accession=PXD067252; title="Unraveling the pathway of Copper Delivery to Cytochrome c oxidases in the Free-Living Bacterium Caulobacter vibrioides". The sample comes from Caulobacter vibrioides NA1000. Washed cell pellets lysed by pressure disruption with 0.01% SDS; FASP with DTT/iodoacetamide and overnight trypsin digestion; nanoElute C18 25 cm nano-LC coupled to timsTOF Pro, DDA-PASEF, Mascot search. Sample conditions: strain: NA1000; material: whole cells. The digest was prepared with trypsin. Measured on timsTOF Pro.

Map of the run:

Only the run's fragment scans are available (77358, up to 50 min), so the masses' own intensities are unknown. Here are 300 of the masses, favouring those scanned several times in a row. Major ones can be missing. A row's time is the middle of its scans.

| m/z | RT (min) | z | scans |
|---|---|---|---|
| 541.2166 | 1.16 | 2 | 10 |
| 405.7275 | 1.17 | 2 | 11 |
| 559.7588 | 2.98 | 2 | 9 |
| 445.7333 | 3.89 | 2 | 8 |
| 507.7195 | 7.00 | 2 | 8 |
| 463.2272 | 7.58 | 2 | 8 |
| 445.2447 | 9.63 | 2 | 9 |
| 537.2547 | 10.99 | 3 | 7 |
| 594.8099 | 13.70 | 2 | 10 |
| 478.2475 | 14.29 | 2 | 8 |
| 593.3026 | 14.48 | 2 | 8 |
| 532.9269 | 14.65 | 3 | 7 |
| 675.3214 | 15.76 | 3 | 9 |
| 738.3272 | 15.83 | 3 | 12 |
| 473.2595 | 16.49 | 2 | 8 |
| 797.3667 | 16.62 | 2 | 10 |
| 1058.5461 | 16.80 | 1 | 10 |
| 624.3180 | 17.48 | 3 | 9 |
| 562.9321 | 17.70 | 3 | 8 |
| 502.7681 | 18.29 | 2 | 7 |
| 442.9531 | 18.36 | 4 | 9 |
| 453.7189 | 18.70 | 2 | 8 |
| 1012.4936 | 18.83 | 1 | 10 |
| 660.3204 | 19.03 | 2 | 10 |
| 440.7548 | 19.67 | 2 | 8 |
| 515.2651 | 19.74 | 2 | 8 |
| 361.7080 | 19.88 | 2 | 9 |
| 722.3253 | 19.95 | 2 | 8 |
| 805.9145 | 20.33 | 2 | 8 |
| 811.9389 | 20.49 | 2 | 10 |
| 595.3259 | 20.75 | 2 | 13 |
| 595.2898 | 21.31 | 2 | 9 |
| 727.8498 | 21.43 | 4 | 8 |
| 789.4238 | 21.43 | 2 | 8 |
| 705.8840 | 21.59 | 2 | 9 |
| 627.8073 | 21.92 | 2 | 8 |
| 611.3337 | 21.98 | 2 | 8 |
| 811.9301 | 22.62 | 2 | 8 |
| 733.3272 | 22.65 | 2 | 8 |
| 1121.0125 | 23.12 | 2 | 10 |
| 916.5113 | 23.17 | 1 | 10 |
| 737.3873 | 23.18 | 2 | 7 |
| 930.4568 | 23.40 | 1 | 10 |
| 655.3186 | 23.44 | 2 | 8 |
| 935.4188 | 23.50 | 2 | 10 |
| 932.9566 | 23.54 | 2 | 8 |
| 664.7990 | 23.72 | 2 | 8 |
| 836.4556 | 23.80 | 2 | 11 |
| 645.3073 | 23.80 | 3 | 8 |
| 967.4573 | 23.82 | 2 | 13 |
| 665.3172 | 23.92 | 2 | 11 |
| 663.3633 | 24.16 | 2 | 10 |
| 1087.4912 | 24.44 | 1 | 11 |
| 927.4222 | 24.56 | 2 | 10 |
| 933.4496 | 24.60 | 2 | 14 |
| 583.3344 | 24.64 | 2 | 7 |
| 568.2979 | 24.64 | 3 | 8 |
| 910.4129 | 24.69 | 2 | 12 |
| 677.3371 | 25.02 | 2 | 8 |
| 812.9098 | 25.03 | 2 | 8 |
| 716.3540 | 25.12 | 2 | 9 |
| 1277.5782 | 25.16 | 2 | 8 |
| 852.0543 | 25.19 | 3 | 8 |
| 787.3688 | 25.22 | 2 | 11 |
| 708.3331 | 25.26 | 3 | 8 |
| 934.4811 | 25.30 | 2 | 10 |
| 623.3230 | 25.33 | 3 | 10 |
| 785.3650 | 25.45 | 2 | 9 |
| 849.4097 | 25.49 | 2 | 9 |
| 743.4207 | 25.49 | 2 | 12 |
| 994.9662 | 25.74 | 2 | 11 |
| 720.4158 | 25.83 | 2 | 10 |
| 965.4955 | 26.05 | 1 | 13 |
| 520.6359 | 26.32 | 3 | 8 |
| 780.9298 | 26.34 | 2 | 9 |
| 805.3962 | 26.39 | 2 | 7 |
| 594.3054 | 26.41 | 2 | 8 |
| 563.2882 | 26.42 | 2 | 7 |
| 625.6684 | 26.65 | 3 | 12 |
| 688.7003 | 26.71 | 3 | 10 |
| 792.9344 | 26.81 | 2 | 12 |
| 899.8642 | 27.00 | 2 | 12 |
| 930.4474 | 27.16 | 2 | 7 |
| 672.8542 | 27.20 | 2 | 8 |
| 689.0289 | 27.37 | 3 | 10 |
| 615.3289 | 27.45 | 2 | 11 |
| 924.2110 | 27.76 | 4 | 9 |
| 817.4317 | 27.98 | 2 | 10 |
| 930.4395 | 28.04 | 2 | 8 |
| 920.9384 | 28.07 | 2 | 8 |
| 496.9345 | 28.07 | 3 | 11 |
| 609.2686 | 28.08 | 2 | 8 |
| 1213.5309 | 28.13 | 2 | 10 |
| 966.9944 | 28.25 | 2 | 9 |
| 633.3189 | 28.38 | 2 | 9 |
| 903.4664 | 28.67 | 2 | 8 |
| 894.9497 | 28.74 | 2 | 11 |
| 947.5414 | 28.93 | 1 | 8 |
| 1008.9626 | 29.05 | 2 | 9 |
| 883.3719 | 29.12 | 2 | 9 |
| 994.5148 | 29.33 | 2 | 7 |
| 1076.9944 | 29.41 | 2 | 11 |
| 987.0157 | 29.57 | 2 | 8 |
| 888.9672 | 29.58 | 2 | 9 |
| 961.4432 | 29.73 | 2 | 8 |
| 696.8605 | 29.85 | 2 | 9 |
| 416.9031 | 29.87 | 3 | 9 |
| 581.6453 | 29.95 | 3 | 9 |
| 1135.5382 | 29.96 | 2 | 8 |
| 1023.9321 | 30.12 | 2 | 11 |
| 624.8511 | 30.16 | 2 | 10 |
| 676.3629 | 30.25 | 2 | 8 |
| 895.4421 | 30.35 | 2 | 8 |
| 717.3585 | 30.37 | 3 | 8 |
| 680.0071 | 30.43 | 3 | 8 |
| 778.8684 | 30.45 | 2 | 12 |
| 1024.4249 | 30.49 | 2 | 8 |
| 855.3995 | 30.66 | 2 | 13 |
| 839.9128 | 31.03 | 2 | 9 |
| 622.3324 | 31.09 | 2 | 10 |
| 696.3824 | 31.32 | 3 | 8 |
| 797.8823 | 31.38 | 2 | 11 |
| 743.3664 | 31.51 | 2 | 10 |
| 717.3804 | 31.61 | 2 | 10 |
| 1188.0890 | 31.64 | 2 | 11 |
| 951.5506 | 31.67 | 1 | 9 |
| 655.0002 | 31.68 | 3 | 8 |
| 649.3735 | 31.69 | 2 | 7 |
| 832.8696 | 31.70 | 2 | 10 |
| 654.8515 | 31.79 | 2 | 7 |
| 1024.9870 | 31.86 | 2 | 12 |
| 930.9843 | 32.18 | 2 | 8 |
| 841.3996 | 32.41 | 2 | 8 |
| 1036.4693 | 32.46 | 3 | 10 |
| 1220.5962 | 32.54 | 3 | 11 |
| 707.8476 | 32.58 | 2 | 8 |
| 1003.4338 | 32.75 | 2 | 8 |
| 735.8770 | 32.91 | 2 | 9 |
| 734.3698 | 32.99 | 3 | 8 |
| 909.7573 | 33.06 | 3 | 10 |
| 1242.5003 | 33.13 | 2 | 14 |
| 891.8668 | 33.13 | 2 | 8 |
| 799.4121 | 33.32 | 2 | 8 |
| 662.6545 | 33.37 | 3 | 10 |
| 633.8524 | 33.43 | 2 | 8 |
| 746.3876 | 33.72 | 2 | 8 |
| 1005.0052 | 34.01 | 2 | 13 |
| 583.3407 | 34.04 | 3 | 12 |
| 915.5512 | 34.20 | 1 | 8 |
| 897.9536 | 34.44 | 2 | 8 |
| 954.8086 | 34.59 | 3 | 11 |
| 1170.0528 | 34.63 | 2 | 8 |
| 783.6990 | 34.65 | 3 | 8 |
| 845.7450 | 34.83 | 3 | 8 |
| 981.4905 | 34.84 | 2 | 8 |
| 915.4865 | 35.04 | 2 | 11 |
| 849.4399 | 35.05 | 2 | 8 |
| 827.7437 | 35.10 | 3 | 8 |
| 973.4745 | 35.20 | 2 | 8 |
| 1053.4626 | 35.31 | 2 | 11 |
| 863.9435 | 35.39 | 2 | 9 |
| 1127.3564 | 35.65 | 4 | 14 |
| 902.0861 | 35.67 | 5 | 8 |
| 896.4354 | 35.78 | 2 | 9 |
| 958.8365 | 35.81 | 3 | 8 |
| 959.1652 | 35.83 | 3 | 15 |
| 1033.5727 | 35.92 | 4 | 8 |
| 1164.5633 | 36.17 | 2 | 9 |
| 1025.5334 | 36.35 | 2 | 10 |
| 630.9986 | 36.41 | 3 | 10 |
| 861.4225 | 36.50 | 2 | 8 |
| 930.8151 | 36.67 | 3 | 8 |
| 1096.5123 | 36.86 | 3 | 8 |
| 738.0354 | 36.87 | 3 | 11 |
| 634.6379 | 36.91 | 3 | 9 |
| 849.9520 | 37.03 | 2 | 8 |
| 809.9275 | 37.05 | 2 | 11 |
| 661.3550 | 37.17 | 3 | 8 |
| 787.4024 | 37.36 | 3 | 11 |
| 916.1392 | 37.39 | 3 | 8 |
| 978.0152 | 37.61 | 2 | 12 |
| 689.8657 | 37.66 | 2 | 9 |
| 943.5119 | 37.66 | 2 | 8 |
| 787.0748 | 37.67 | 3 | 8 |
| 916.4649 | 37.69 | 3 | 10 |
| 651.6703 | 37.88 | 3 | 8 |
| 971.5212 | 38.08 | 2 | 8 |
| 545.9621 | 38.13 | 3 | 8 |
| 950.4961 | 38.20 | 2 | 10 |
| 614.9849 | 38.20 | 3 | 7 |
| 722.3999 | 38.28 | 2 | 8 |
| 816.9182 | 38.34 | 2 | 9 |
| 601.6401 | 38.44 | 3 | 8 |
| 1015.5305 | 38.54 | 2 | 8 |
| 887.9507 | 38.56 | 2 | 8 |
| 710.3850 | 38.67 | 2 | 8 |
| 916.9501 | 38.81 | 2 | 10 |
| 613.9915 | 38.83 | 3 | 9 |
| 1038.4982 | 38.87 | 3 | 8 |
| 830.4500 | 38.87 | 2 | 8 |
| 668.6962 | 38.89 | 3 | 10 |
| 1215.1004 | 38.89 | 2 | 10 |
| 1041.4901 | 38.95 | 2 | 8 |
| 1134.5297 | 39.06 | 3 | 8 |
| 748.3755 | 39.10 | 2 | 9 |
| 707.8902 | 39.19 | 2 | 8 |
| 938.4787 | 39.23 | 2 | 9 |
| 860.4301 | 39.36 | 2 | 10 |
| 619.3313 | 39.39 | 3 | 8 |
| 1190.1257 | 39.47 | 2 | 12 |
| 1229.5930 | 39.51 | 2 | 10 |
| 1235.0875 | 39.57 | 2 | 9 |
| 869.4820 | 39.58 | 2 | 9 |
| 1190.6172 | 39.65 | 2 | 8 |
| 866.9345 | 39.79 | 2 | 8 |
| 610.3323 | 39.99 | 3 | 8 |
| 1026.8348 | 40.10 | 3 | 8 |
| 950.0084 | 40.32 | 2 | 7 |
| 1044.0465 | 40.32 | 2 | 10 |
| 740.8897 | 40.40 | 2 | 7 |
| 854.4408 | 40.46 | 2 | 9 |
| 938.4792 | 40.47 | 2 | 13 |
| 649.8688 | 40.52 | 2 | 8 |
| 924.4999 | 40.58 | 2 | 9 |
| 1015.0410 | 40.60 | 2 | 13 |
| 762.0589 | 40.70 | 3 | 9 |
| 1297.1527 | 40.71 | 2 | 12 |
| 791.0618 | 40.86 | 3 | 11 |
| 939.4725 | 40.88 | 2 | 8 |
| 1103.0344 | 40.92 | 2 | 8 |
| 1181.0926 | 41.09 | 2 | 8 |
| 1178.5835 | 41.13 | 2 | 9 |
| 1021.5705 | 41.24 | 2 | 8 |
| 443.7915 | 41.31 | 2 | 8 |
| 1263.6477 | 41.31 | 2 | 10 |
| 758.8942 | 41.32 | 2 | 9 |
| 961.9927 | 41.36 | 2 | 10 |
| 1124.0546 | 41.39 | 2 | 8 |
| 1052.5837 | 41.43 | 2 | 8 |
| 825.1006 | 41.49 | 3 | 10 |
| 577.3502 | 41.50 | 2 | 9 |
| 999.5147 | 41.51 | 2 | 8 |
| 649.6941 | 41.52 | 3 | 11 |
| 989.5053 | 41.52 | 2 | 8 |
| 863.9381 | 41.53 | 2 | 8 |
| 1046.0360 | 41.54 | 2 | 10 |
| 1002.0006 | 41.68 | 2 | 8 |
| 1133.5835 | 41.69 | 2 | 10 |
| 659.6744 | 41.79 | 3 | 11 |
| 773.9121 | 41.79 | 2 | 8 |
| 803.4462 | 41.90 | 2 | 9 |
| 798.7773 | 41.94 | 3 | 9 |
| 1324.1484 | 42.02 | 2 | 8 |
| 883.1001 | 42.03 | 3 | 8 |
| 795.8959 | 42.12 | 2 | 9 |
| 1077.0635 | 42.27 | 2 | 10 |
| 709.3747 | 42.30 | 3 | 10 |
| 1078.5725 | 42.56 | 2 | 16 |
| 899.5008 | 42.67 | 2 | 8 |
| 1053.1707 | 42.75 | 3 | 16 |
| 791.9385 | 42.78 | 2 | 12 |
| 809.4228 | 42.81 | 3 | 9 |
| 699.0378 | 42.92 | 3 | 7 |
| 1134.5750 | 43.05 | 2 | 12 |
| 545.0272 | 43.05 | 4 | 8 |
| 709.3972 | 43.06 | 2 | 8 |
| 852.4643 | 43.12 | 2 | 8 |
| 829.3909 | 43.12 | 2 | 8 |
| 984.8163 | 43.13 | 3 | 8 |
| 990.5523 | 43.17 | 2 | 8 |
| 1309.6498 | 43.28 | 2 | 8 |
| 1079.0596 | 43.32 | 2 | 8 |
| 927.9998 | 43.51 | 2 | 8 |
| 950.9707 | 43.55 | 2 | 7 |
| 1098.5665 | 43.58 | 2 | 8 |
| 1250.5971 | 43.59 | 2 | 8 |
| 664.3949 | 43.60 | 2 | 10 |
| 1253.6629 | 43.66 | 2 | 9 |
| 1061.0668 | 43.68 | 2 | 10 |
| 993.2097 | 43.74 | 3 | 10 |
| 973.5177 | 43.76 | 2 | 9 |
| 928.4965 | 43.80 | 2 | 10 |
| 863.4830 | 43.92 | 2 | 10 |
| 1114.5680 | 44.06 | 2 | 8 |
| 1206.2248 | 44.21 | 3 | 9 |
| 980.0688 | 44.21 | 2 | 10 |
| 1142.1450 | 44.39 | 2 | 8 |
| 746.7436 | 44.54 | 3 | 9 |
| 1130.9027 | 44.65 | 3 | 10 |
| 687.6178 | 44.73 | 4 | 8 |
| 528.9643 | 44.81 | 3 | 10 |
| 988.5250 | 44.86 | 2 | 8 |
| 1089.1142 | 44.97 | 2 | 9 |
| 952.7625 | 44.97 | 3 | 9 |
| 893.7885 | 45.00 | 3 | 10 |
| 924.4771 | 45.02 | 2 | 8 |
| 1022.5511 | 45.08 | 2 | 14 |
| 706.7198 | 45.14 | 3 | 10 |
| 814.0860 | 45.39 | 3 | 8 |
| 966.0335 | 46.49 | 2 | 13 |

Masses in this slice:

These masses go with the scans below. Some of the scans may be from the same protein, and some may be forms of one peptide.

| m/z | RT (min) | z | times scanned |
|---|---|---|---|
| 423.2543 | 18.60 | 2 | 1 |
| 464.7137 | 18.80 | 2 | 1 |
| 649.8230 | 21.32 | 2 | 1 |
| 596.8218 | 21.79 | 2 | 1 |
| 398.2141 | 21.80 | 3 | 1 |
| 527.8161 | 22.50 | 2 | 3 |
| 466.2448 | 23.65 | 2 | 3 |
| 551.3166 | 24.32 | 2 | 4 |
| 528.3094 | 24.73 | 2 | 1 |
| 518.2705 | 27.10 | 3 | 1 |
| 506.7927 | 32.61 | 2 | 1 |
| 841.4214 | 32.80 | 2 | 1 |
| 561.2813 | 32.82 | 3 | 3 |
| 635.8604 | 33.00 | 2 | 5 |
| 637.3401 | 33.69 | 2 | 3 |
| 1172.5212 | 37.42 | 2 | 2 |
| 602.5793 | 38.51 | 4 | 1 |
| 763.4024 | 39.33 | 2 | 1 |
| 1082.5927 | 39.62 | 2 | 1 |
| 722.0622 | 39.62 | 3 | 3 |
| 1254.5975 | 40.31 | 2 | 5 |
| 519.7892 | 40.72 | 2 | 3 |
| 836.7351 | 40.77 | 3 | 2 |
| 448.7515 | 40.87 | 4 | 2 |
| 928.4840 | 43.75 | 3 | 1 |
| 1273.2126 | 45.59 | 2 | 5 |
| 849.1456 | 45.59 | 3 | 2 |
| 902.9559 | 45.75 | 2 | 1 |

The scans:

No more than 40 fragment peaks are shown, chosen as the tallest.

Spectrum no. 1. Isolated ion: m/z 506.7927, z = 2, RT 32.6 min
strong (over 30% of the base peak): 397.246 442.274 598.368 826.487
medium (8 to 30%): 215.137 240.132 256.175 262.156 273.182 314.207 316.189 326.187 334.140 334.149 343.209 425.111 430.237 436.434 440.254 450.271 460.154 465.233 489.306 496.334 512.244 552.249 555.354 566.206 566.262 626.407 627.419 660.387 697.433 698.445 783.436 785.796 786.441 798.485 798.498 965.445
Candidate: SVAEALPLGR
Estimated probability: 75%
From: GNAT-family holdfast biogenesis protein HfsK (hfsK, A0A0H3CE47), if the peptide is right
Peak assignments: y8 826.49, y4 442.27, y5 555.35, b3-H2O 240.13, y6 626.41

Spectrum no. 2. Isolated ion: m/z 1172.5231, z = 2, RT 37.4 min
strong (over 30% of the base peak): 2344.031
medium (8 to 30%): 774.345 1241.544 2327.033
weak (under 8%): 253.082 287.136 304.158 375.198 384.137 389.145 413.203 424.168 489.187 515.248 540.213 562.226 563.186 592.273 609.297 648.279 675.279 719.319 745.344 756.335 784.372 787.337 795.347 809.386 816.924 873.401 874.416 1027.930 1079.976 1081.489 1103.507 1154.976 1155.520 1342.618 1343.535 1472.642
Candidate: GQTDSWVVETPDGYEAYAAER
Estimated probability: 99%
From: GNAT-family holdfast biogenesis protein HfsK (hfsK, A0A0H3CE47)
Peak assignments: precursor 2344.03, y11 1241.54, b7 774.35, b10 1103.51, y3 375.20, b8 873.40, y5 609.30, y7 809.39, b6 675.28, b7-H2O 756.34, y19(2+) 1079.98, b5 489.19, int DSW 389.15, y5-NH3 592.27, b3 287.14, y2 304.16

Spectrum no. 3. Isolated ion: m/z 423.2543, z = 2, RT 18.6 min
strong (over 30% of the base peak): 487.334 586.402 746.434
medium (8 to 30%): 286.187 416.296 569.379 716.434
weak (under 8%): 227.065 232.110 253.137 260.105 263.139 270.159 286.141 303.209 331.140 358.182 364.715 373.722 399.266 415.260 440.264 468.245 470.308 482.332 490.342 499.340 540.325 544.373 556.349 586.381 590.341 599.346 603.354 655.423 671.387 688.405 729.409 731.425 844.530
Candidate: VC(cam)VALKR
Estimated probability: 99%
From: Chromosomal replication initiator protein DnaA (dnaA, B8GWW5)
Peak assignments: y5 586.40, y6 746.43, y4 487.33, y3 416.30, y2-NH3 286.19, y5-NH3 569.38, y3-NH3 399.27, y4-NH3 470.31, y6-NH3 729.41, b2 260.11, y6(2+) 373.72, a2 232.11, int C(cam)VA 331.14, y2 303.21, b6 671.39

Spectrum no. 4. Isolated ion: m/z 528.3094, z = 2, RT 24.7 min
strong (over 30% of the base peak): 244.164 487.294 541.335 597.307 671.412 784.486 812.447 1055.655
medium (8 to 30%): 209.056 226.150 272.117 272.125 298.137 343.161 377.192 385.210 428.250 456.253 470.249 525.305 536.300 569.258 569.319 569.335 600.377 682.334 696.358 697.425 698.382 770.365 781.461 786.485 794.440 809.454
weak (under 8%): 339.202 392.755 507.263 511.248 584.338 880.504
Candidate: N(deam)GVIAIKDPK
Estimated probability: 95%
From: Lipoprotein (CCNA_02747, A0A0H3CD03)
Peak assignments: b8 812.45, y6 671.41, a6 541.34, y7 784.49, y2 244.16, y4 487.29, b5 456.25, a5 428.25, b8-H2O 794.44, b4 385.21, b7 697.43, b6 569.34, y5 600.38, b3 272.13, y7(2+) 392.76

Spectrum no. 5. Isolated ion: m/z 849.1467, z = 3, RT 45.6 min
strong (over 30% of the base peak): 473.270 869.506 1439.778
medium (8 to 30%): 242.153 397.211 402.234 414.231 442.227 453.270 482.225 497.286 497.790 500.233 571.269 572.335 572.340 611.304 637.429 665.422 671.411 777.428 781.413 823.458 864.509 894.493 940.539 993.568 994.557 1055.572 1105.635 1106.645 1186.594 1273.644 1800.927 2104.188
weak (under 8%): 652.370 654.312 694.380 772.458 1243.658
Candidate: AVAAEPIEIVLPVSTDAPTVVAPSAK
Estimated probability: 99%
From: Chromosomal replication initiator protein DnaA (dnaA, B8GWW5)
Peak assignments: y9 869.51, y15 1439.78, y5 473.27, b5 442.23, b8 781.41, b9 894.49, y6 572.34, b11 1106.65, y4 402.23, int PIEI 453.27, int PIEIVL 665.42, int PVSTD 500.23, y21 2104.19, y10 940.54, int PVSTDA 571.27, b10 993.57, y7 671.41, y11 1055.57, b3 242.15, a5 414.23, y13 1243.66, b7 652.37, y8 772.46

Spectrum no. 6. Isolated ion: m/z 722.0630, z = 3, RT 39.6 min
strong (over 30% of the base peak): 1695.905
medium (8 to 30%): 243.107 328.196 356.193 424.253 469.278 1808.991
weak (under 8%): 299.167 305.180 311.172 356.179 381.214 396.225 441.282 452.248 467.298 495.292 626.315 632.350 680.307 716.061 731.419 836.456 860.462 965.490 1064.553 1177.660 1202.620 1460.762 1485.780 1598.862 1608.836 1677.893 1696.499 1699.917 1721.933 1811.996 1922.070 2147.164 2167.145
Candidate: GANLIPLQGVHVEPIGTYSAK
Estimated probability: 99%
From: Lipoprotein (CCNA_02747, A0A0H3CD03)
Peak assignments: y16 1695.91, b4 356.19, y17 1808.99, a4 328.20, b5 469.28, b3 243.11, int PLQGV 495.29, b5-NH3 452.25, a5 441.28, y3 305.18, y8 836.46, y9 965.49, y18 1922.07, y6 626.32, y15 1598.86, int PLQGVH 632.35, y16-H2O 1677.89, y14 1485.78, y10 1064.55, int PLQG 396.23, precursor-H2O(3+) 716.06

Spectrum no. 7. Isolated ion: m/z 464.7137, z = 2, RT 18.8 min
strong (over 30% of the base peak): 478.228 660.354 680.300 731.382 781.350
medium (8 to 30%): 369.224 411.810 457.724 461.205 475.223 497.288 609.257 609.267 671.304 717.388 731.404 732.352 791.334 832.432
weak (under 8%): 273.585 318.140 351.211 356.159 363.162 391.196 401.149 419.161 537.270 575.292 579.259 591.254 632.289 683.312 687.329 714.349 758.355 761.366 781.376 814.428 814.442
Candidate: FTAMSESR
Estimated probability: 99%
From: GNAT-family holdfast biogenesis protein HfsK (hfsK, A0A0H3CE47)
Peak assignments: y6 680.30, y7 781.35, y4 478.23, y5 609.27, y4-NH3 461.21, y5-H2O 591.25, y3 391.20, int AMSE 419.16

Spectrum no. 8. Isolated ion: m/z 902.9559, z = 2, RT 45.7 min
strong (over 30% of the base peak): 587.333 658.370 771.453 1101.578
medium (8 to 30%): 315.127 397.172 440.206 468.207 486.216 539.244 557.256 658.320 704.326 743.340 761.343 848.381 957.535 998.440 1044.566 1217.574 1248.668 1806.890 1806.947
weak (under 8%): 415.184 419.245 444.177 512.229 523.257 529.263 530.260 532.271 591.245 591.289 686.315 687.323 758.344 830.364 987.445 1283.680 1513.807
Candidate: ELGDAAFGSWIAPAMLR
Estimated probability: 99%
From: Chromosomal replication initiator protein DnaA (dnaA, B8GWW5)
Peak assignments: y5 587.33, y6 658.37, y10 1101.58, y7 771.45, b6 557.26, b8-H2O 743.34, b4-H2O 397.17, y8 957.54, b6-H2O 539.24, y9 1044.57, y11 1248.67, b5 486.22, b8 761.34, b5-H2O 468.21, b7 704.33, b9 848.38, b4 415.18, y3 419.25, b7-H2O 686.32, a6 529.26, b9-H2O 830.36

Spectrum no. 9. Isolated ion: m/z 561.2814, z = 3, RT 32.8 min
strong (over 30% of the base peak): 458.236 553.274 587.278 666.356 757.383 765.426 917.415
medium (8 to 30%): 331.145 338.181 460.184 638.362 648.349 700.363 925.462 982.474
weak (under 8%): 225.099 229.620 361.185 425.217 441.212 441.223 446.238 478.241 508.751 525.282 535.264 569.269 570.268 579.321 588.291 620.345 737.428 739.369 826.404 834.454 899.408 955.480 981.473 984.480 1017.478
Candidate: SHLSAGLVC(cam)GLEPADR
Estimated probability: 99%
From: Chromosomal replication initiator protein DnaA (dnaA, B8GWW5)
Peak assignments: y4 458.24, b7 666.36, y8 917.42, y7 757.38, b6 553.27, y5 587.28, b8 765.43, a7 638.36, y6 700.36, b10 982.47, b9 925.46, b3 338.18, int C(cam)GL 331.15, b7-H2O 648.35, int C(cam)GLE 460.18, y3 361.19, b6-H2O 535.26, y7-H2O 739.37, y4-NH3 441.21, a8 737.43, b5-H2O 478.24, b4 425.22, y8-H2O 899.41, y5-H2O 569.27, a6 525.28, y4(2+) 229.62, b2 225.10, y9(2+) 508.75

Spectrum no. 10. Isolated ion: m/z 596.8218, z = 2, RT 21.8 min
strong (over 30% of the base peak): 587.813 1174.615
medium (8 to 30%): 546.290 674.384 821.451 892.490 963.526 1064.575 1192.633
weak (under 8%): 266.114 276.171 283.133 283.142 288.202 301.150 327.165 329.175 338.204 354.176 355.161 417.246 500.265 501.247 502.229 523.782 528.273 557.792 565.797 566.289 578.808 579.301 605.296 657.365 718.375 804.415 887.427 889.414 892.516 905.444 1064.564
Candidate: QTAAFKEELR
Estimated probability: 99%
From: Chromosomal replication initiator protein DnaA (dnaA, B8GWW5)
Peak assignments: precursor-H2O(2+) 587.81, y8 963.53, y6 821.45, precursor 1192.63, y5 674.38, y7 892.49, y4 546.29, y9 1064.58, y2 288.20, b4-NH3 355.16, b3-H2O 283.14, y3 417.25, b8 905.44, y5-NH3 657.37, b8-H2O 887.43, y4-H2O 528.27, b5-NH3 502.23, b4-H2O 354.18, int FK 276.17, y9-H2O(2+) 523.78, b3 301.15, b5-H2O 501.25

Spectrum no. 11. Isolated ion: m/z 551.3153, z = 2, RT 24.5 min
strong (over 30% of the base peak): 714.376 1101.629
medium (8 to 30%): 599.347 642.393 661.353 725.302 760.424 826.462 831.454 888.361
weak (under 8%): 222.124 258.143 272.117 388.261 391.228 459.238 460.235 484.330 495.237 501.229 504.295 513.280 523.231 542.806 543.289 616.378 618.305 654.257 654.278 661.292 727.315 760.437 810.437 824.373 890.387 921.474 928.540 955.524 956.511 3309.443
Candidate: RITIDDIQK
Estimated probability: 99%
From: Chromosomal replication initiator protein DnaA (dnaA, B8GWW5)
Peak assignments: precursor 1101.63, b6 714.38, b5 599.35, y3 388.26, b7-NH3 810.44, b8 955.52, b4 484.33, precursor-NH3(2+) 542.81, y2-NH3 258.14, y5 618.31

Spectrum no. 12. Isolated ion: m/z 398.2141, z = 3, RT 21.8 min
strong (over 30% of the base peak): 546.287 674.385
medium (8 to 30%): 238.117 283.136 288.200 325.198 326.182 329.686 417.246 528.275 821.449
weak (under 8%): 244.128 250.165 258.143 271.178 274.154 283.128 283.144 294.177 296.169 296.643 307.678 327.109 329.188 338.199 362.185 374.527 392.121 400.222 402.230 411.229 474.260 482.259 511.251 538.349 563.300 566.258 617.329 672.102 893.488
The same neutral mass as scan 10, at another charge and at about the same time. Recurring here: scan 10's y2, y3, y4, y5 and y6.
Candidate: QTAAFKEELR
Estimated probability: 99%
From: Chromosomal replication initiator protein DnaA (dnaA, B8GWW5)
Peak assignments: y4 546.29, y5 674.39, y2 288.20, y6 821.45, y4-H2O 528.28, y3 417.25, int TAA 244.13, y5-NH3(2+) 329.19, y3-NH3 400.22, b3-H2O 283.14, y2-NH3 271.18, y6-H2O(2+) 402.23, int KE 258.14, y8(2+) 482.26, y6(2+) 411.23

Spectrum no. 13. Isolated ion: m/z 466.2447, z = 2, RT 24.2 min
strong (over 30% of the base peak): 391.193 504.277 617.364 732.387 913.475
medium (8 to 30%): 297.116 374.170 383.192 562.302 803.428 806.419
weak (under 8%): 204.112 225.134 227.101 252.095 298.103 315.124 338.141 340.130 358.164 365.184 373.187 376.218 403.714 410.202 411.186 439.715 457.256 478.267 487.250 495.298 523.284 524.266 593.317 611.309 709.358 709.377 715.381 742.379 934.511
Candidate: QADLLSER
Estimated probability: 99%
From: Chromosomal replication initiator protein DnaA (dnaA, B8GWW5)
Peak assignments: y4 504.28, y3 391.19, y6 732.39, y5 617.36, y7 803.43, b3-H2O 297.12, y3-NH3 374.17, b4-NH3 411.19, b4-H2O 410.20, b3-NH3 298.10, y4-NH3 487.25, b3 315.12, b5-H2O 523.28, y3-H2O 373.19, b5-NH3 524.27, b6-NH3 611.31

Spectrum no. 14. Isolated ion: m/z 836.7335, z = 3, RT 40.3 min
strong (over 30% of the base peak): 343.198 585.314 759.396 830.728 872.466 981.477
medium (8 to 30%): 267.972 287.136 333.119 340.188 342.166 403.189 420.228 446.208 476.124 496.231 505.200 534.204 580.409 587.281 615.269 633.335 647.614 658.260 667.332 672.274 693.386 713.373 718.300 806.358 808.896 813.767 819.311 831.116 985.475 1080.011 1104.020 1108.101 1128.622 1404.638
Candidate: GGVASQDFSAAIATAC(cam)EPAANVWSK
Estimated probability: 60%
From: Chromosomal replication initiator protein DnaA (dnaA, B8GWW5), if the peptide is right
Peak assignments: y8 872.47, precursor-H2O(3+) 830.73, int SAAI 343.20, a7 587.28, y5 633.34, y13 1404.64, y3 420.23, b7 615.27, int ASQ 287.14, y21-NH3(2+) 1104.02

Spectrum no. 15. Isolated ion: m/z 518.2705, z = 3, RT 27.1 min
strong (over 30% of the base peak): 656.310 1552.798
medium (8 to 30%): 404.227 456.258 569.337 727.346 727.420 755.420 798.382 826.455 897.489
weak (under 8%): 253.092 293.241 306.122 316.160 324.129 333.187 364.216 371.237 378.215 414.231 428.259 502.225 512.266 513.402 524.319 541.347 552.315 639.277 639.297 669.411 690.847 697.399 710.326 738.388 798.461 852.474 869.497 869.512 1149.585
Candidate: RIGELWAAHDATGR
Estimated probability: 99%
From: Chromosomal replication initiator protein DnaA (dnaA, B8GWW5)
Peak assignments: precursor 1552.80, y6 656.31, b5 569.34, y4 404.23, y7 727.35, b7 826.46, b6 755.42, b4 456.26, b8 897.49, a6 727.42, y8 798.38, b10 1149.59, a7 798.46, b6(2+) 378.22, a8 869.50, int AHD 324.13, a5 541.35, y7-NH3 710.33, precursor-H2O(3+) 512.27, int HD 253.09, y5-NH3 502.23, y3 333.19, y6-NH3 639.28, b5-NH3 552.32, y3-NH3 316.16, b6-NH3 738.39, a4 428.26

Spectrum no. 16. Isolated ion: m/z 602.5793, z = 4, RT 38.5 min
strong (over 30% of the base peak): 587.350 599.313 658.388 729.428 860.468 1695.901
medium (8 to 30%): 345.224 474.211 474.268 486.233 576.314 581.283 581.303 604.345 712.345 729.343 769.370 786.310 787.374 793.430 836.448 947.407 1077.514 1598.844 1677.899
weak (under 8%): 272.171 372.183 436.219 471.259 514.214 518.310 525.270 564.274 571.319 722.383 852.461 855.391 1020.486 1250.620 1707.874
Compared with scan 6, this peptide measures about 243.12 Da heavier. The peaks in common include scan 6's y8, y15 and y16. Shifted by that mass: that scan's b3 to 486.23 (b5 here), b4 to 599.31 (b6 here).
Candidate: DKGANLIPLQGVHVEPIGTYSAK
Estimated probability: 90%
From: Lipoprotein (CCNA_02747, A0A0H3CD03)
Peak assignments: b6 599.31, y16 1695.90, b5 486.23, b6-H2O 581.30, y8 836.45, y15 1598.84, y16-H2O 1677.90, a6 571.32, b4 372.18
Likely interfering peptide: QAVTAAGMGC(cam)MAALEAVR (3+), giving y3 345.22, y4 474.27, y5 587.35, y6 658.39, y7 729.43, b9 787.37, y8 860.47, b10 947.41, y9 1020.49, y10 1077.51

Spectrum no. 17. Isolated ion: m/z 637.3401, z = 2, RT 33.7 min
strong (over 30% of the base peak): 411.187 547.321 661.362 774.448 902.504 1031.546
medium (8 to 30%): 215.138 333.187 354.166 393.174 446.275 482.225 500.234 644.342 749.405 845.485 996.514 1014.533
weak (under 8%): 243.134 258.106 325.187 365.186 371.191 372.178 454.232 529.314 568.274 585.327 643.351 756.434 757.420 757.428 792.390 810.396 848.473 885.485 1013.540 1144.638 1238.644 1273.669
Candidate: ELEGALNTLSAR
Estimated probability: 99%
From: Chromosomal replication initiator protein DnaA (dnaA, B8GWW5)
Peak assignments: y6 661.36, y7 774.45, y9 902.50, y10 1031.55, y5 547.32, b4-H2O 411.19, b5-H2O 482.23, y8 845.49, y3 333.19, y6-NH3 644.34, y4 446.28, a2 215.14, b3-H2O 354.17, y10-NH3 1014.53, b5 500.23, y9-NH3 885.49, y7-NH3 757.42, int EGA 258.11, y7-H2O 756.43, y6-H2O 643.35, precursor 1273.67, b3 372.18, y11 1144.64, b2 243.13, y5-H2O 529.31, y10-H2O 1013.54, b8-H2O 810.40, int LEGA 371.19

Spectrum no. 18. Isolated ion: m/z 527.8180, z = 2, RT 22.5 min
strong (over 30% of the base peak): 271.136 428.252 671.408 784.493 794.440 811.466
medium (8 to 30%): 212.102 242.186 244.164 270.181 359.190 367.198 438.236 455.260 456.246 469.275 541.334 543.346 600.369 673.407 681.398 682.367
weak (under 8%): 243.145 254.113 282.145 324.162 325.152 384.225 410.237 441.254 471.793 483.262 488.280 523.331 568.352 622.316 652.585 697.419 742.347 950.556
Against scan 4, the neutral mass is about 0.98 Da lighter. Shared peaks include scan 4's y2, y5, y6 and y7. Shifted by that mass: that scan's b3 to 271.14, b4 to 384.23, b5 to 455.26, b6 to 568.35, b8 to 811.47.
Candidate: NGVIAIKDPK
Estimated probability: 99%
From: Lipoprotein (CCNA_02747, A0A0H3CD03)
Peak assignments: b8 811.47, y7 784.49, b3 271.14, int AIKD 428.25, b8-NH3 794.44, y6 671.41, y2 244.16, y3 359.19, y5 600.37, b5 455.26, y4-H2O 469.28, b5-NH3 438.24, int IK 242.19, int GVI 270.18, b4-NH3 367.20, a3 243.15, b4 384.23, b6 568.35, b3-NH3 254.11

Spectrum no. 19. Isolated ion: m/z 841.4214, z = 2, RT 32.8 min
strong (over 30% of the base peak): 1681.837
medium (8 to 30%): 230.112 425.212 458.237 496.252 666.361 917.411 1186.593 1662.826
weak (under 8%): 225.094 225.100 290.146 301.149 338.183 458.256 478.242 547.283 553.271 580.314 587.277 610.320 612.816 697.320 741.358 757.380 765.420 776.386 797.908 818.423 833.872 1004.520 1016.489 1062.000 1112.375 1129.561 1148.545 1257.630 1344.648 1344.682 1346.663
The same neutral mass as scan 9, in a different charge state and at about the same time. Shared peaks include that scan's b4, b6, b7, b8, y4, y5, y7 and y8.
Candidate: SHLSAGLVC(cam)GLEPADR
Estimated probability: 99%
From: Chromosomal replication initiator protein DnaA (dnaA, B8GWW5)
Peak assignments: precursor 1681.84, y4 458.24, b5 496.25, b7 666.36, b4 425.21, y8 917.41, y11 1186.59, b8 765.42, b6 553.27, y2 290.15, y7 757.38, y5 587.28, b5-H2O 478.24, b2 225.10, b3 338.18, y9 1016.49, y13 1344.65, y12 1257.63, b12(2+) 612.82, y10 1129.56, y15(2+) 797.91

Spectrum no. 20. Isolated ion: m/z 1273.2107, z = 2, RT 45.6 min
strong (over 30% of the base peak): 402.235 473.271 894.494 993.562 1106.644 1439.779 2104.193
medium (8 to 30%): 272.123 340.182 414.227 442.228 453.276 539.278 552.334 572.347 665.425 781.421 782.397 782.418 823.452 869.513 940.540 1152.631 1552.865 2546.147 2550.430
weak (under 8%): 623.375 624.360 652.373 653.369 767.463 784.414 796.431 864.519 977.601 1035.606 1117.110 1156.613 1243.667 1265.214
The same neutral mass as scan 5, in a different charge state and at about the same time. The peaks in common include scan 5's y4, y5, y6, y9, y10, y13, y15 and y21.
Candidate: AVAAEPIEIVLPVSTDAPTVVAPSAK
Estimated probability: 99%
From: Chromosomal replication initiator protein DnaA (dnaA, B8GWW5)
Peak assignments: b11 1106.64, b10 993.56, y21 2104.19, y5 473.27, y15 1439.78, b9 894.49, y4 402.24, int PIEIVL 665.43, b5 442.23, y6 572.35, y16 1552.87, y9 869.51, y23(2+) 1152.63, b8 781.42, int AAE 272.12, b6 539.28, y10 940.54, y12 1156.61, b7 652.37, y13 1243.67, y22(2+) 1117.11

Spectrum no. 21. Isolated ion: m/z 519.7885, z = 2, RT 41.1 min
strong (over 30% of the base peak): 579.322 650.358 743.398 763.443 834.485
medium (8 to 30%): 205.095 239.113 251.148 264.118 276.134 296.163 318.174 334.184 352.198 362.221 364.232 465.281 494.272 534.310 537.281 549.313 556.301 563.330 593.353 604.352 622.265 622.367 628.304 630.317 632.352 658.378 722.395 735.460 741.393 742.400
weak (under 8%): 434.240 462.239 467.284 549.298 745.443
Candidate: THLLNALAW
Estimated probability: 99%
From: Chromosomal replication initiator protein DnaA (dnaA, B8GWW5)
Peak assignments: b6 650.36, b7 763.44, b8 834.49, b5 579.32, y2 276.13, b4 465.28, b3 352.20, b2 239.11, b6-H2O 632.35, int HL 251.15, a6 622.37, y1 205.10, b3-H2O 334.18, int HLL 364.23, b7-H2O 745.44

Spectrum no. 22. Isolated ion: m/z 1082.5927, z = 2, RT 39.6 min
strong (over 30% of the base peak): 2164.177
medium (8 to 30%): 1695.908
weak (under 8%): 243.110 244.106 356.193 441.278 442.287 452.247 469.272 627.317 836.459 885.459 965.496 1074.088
The same neutral mass as scan 6, in a different charge state and at about the same time. Shared peaks include that scan's b3, b4, b5, y8, y9 and y16.
Candidate: GANLIPLQGVHVEPIGTYSAK
Estimated probability: 90%
From: Lipoprotein (CCNA_02747, A0A0H3CD03)
Peak assignments: precursor 2164.18, y16 1695.91, b5 469.27, b4 356.19, y8 836.46, y9 965.50, b3 243.11, precursor-NH3(2+) 1074.09, b5-NH3 452.25

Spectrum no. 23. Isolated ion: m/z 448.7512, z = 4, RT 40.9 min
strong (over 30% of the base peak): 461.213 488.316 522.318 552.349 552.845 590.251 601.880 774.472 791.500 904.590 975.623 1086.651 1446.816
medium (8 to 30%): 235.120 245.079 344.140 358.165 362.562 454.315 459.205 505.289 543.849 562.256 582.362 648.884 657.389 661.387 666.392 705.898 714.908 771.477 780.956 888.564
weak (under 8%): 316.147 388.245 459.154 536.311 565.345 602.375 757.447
Candidate: MTLDEVQAILRPHLR
Estimated probability: 99%
From: Chromosomal replication initiator protein DnaA (dnaA, B8GWW5)
Peak assignments: y8 975.62, y9-NH3 1086.65, y12 1446.82, y4 522.32, y8(2+) 488.32, y6-NH3 774.47, y7 904.59, y6 791.50, y10(2+) 601.88, y9(2+) 552.35, b4 461.21, b5 590.25, y5-NH3 661.39, y4-NH3 505.29, y11(2+) 666.39, int PH 235.12, y12-H2O(2+) 714.91, int AILR 454.32, int LDE 358.17, a5 562.26, y11-H2O(2+) 657.39, int DE 245.08

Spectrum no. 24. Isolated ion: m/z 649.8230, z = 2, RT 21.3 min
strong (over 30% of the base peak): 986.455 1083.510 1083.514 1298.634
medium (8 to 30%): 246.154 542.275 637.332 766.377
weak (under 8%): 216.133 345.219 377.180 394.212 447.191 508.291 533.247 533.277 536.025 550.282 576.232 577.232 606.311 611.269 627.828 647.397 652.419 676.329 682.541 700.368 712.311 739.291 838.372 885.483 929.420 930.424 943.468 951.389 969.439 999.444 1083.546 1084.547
Candidate: SKPGYEEYVAR
Estimated probability: 99%
From: Steroid 5-alpha reductase family enzyme (CCNA_03208, A0A0H3CCJ1)
Peak assignments: y9 1083.51, precursor 1298.63, y8 986.46, y5 637.33, y6 766.38, y2 246.15, y9-H2O(2+) 533.25, b5 533.28, y4 508.29, b2 216.13, y7 iso1 930.42, y7 929.42, y10(2+) 606.31, int PGYEE 576.23, int PGYEEY 739.29, y8-NH3 969.44, y3 345.22

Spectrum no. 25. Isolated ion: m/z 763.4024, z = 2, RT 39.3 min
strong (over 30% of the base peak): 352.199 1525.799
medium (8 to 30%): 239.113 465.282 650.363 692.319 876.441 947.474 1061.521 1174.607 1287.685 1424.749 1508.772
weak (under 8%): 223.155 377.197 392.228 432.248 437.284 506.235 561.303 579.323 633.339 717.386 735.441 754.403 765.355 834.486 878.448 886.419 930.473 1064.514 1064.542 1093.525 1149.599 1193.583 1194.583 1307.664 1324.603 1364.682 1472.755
Compared with scan 21, the neutral mass is about 487.23 Da heavier. Shared peaks include that scan's b2, b3, b4, b5, b6 and b8. Shifted by that mass: scan 21's y1 to 692.32 (y5 here).
Candidate: THLLNALAWEAMR
Estimated probability: 99%
From: Chromosomal replication initiator protein DnaA (dnaA, B8GWW5)
Peak assignments: precursor 1525.80, b3 352.20, b2 239.11, y10 1174.61, y9 1061.52, y12 1424.75, y11 1287.69, y5 692.32, y7 876.44, b4 465.28, y8 947.47, b6 650.36, precursor-H2O(2+) 754.40, y3 377.20, b5 579.32, y4 506.24, b10 1149.60, b6-NH3 633.34, b8 834.49

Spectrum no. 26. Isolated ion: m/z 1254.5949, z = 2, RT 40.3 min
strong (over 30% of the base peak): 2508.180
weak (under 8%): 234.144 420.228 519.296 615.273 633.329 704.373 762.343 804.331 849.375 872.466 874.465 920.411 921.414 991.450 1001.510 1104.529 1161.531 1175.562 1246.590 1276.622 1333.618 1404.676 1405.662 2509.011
Candidate: GGVASQDFSAAIATAC(cam)EPAANVWSK
Estimated probability: 99%
From: Chromosomal replication initiator protein DnaA (dnaA, B8GWW5)
Peak assignments: precursor 2508.18, b12 1104.53, y5 633.33, y9 1001.51, y6 704.37, b13 1175.56, b7 615.27, y8 872.47, y3 420.23, y12 1333.62, b11 991.45, b9 849.38, y2 234.14, y4 519.30, y13 1404.68, b14 1276.62, b10 iso1 921.41, b8 762.34, b10 920.41, y10 1161.53

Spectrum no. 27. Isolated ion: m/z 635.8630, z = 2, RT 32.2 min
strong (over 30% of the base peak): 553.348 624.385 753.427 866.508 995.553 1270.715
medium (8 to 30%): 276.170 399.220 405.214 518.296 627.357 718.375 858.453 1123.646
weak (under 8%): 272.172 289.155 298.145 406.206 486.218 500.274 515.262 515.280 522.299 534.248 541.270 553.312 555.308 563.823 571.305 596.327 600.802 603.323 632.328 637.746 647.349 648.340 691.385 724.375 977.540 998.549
Candidate: FKELEAPALPR
Estimated probability: 99%
From: Lipoprotein (CCNA_02747, A0A0H3CD03)
Peak assignments: precursor 1270.72, y9 995.55, y5 553.35, y6 624.39, y7 753.43, y8 866.51, y10 1123.65, b6 718.38, b3 405.21, b4 518.30, b2 276.17, y9-H2O 977.54, y2 272.17, b9(2+) 500.27

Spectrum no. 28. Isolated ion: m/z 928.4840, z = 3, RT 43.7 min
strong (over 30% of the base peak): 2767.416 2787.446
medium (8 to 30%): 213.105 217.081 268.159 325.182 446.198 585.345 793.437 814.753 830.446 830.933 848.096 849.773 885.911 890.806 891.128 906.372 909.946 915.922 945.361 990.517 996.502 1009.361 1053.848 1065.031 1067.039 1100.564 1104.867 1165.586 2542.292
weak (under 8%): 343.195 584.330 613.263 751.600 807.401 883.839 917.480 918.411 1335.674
Candidate: IQTLGAAHGFEPSIRPEVMQFLADR
Estimated probability: 90%
From: Chromosomal replication initiator protein DnaA (dnaA, B8GWW5)
Peak assignments: y23(3+) 848.10, y23 2542.29, y19(2+) 1100.56, b3-H2O 325.18, y17(2+) 996.50, y18(2+) 1065.03, b3 343.20, y24(2+) 1335.67, b6 584.33

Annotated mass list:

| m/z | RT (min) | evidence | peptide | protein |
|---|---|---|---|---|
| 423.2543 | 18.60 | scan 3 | VC(cam)VALKR | dnaA |
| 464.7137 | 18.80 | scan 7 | FTAMSESR | hfsK |
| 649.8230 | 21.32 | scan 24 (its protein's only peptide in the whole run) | SKPGYEEYVAR | Steroid 5-alpha reductase family enzyme (A0A0H3CCJ1) (rests on one peptide) |
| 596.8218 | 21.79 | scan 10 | QTAAFKEELR | dnaA |
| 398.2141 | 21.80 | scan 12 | QTAAFKEELR | dnaA |
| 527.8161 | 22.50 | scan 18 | NGVIAIKDPK | Lipoprotein (A0A0H3CD03) |
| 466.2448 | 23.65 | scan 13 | QADLLSER | dnaA |
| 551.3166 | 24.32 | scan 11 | RITIDDIQK | dnaA |
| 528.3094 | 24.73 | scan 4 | N(deam)GVIAIKDPK | Lipoprotein (A0A0H3CD03) |
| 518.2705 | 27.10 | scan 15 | RIGELWAAHDATGR | dnaA |
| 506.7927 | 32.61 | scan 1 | SVAEALPLGR (uncertain) | hfsK, if the peptide is right |
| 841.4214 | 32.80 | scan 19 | SHLSAGLVC(cam)GLEPADR | dnaA |
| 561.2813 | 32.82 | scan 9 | SHLSAGLVC(cam)GLEPADR | dnaA |
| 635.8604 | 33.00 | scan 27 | FKELEAPALPR | Lipoprotein (A0A0H3CD03) |
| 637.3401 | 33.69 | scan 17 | ELEGALNTLSAR | dnaA |
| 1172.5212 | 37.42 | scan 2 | GQTDSWVVETPDGYEAYAAER | hfsK |
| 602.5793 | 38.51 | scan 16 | DKGANLIPLQGVHVEPIGTYSAK | Lipoprotein (A0A0H3CD03) |
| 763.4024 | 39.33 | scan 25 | THLLNALAWEAMR | dnaA |
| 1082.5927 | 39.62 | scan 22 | GANLIPLQGVHVEPIGTYSAK | Lipoprotein (A0A0H3CD03) |
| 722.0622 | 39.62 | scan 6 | GANLIPLQGVHVEPIGTYSAK | Lipoprotein (A0A0H3CD03) |
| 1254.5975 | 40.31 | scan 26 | GGVASQDFSAAIATAC(cam)EPAANVWSK | dnaA |
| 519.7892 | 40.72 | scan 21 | THLLNALAW | dnaA |
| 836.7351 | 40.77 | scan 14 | GGVASQDFSAAIATAC(cam)EPAANVWSK (uncertain) | dnaA, if the peptide is right |
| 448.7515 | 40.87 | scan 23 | MTLDEVQAILRPHLR | dnaA |
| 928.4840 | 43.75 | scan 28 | IQTLGAAHGFEPSIRPEVMQFLADR | dnaA |
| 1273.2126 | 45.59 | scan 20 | AVAAEPIEIVLPVSTDAPTVVAPSAK | dnaA |
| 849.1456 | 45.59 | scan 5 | AVAAEPIEIVLPVSTDAPTVVAPSAK | dnaA |
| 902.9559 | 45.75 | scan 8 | ELGDAAFGSWIAPAMLR | dnaA |

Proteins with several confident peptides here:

- Scans 2 and 7: 2 peptides of GNAT-family holdfast biogenesis protein HfsK (hfsK, A0A0H3CE47). These scans cover residues 131-151 and 178-185 of its 361 residues. Scan 1 may belong here too.
- Scans 3, 5, 8, 9, 10, 11, 12, 13, 15, 17, 19, 20, 21, 23, 25, 26 and 28: 14 peptides of Chromosomal replication initiator protein DnaA (dnaA, B8GWW5). These scans cover residues 5-53, 80-93, 117-142, 196-208, 235-244, 301-316, 327-351, 358-369, 377-391, 396-404 and 414-421 of its 490 residues. Scan 14 may belong here too.
- Scans 4, 6, 16, 18, 22 and 27: 4 peptides of Lipoprotein (CCNA_02747, A0A0H3CD03). These scans cover residues 99-121, 153-162 and 180-190 of its 270 residues.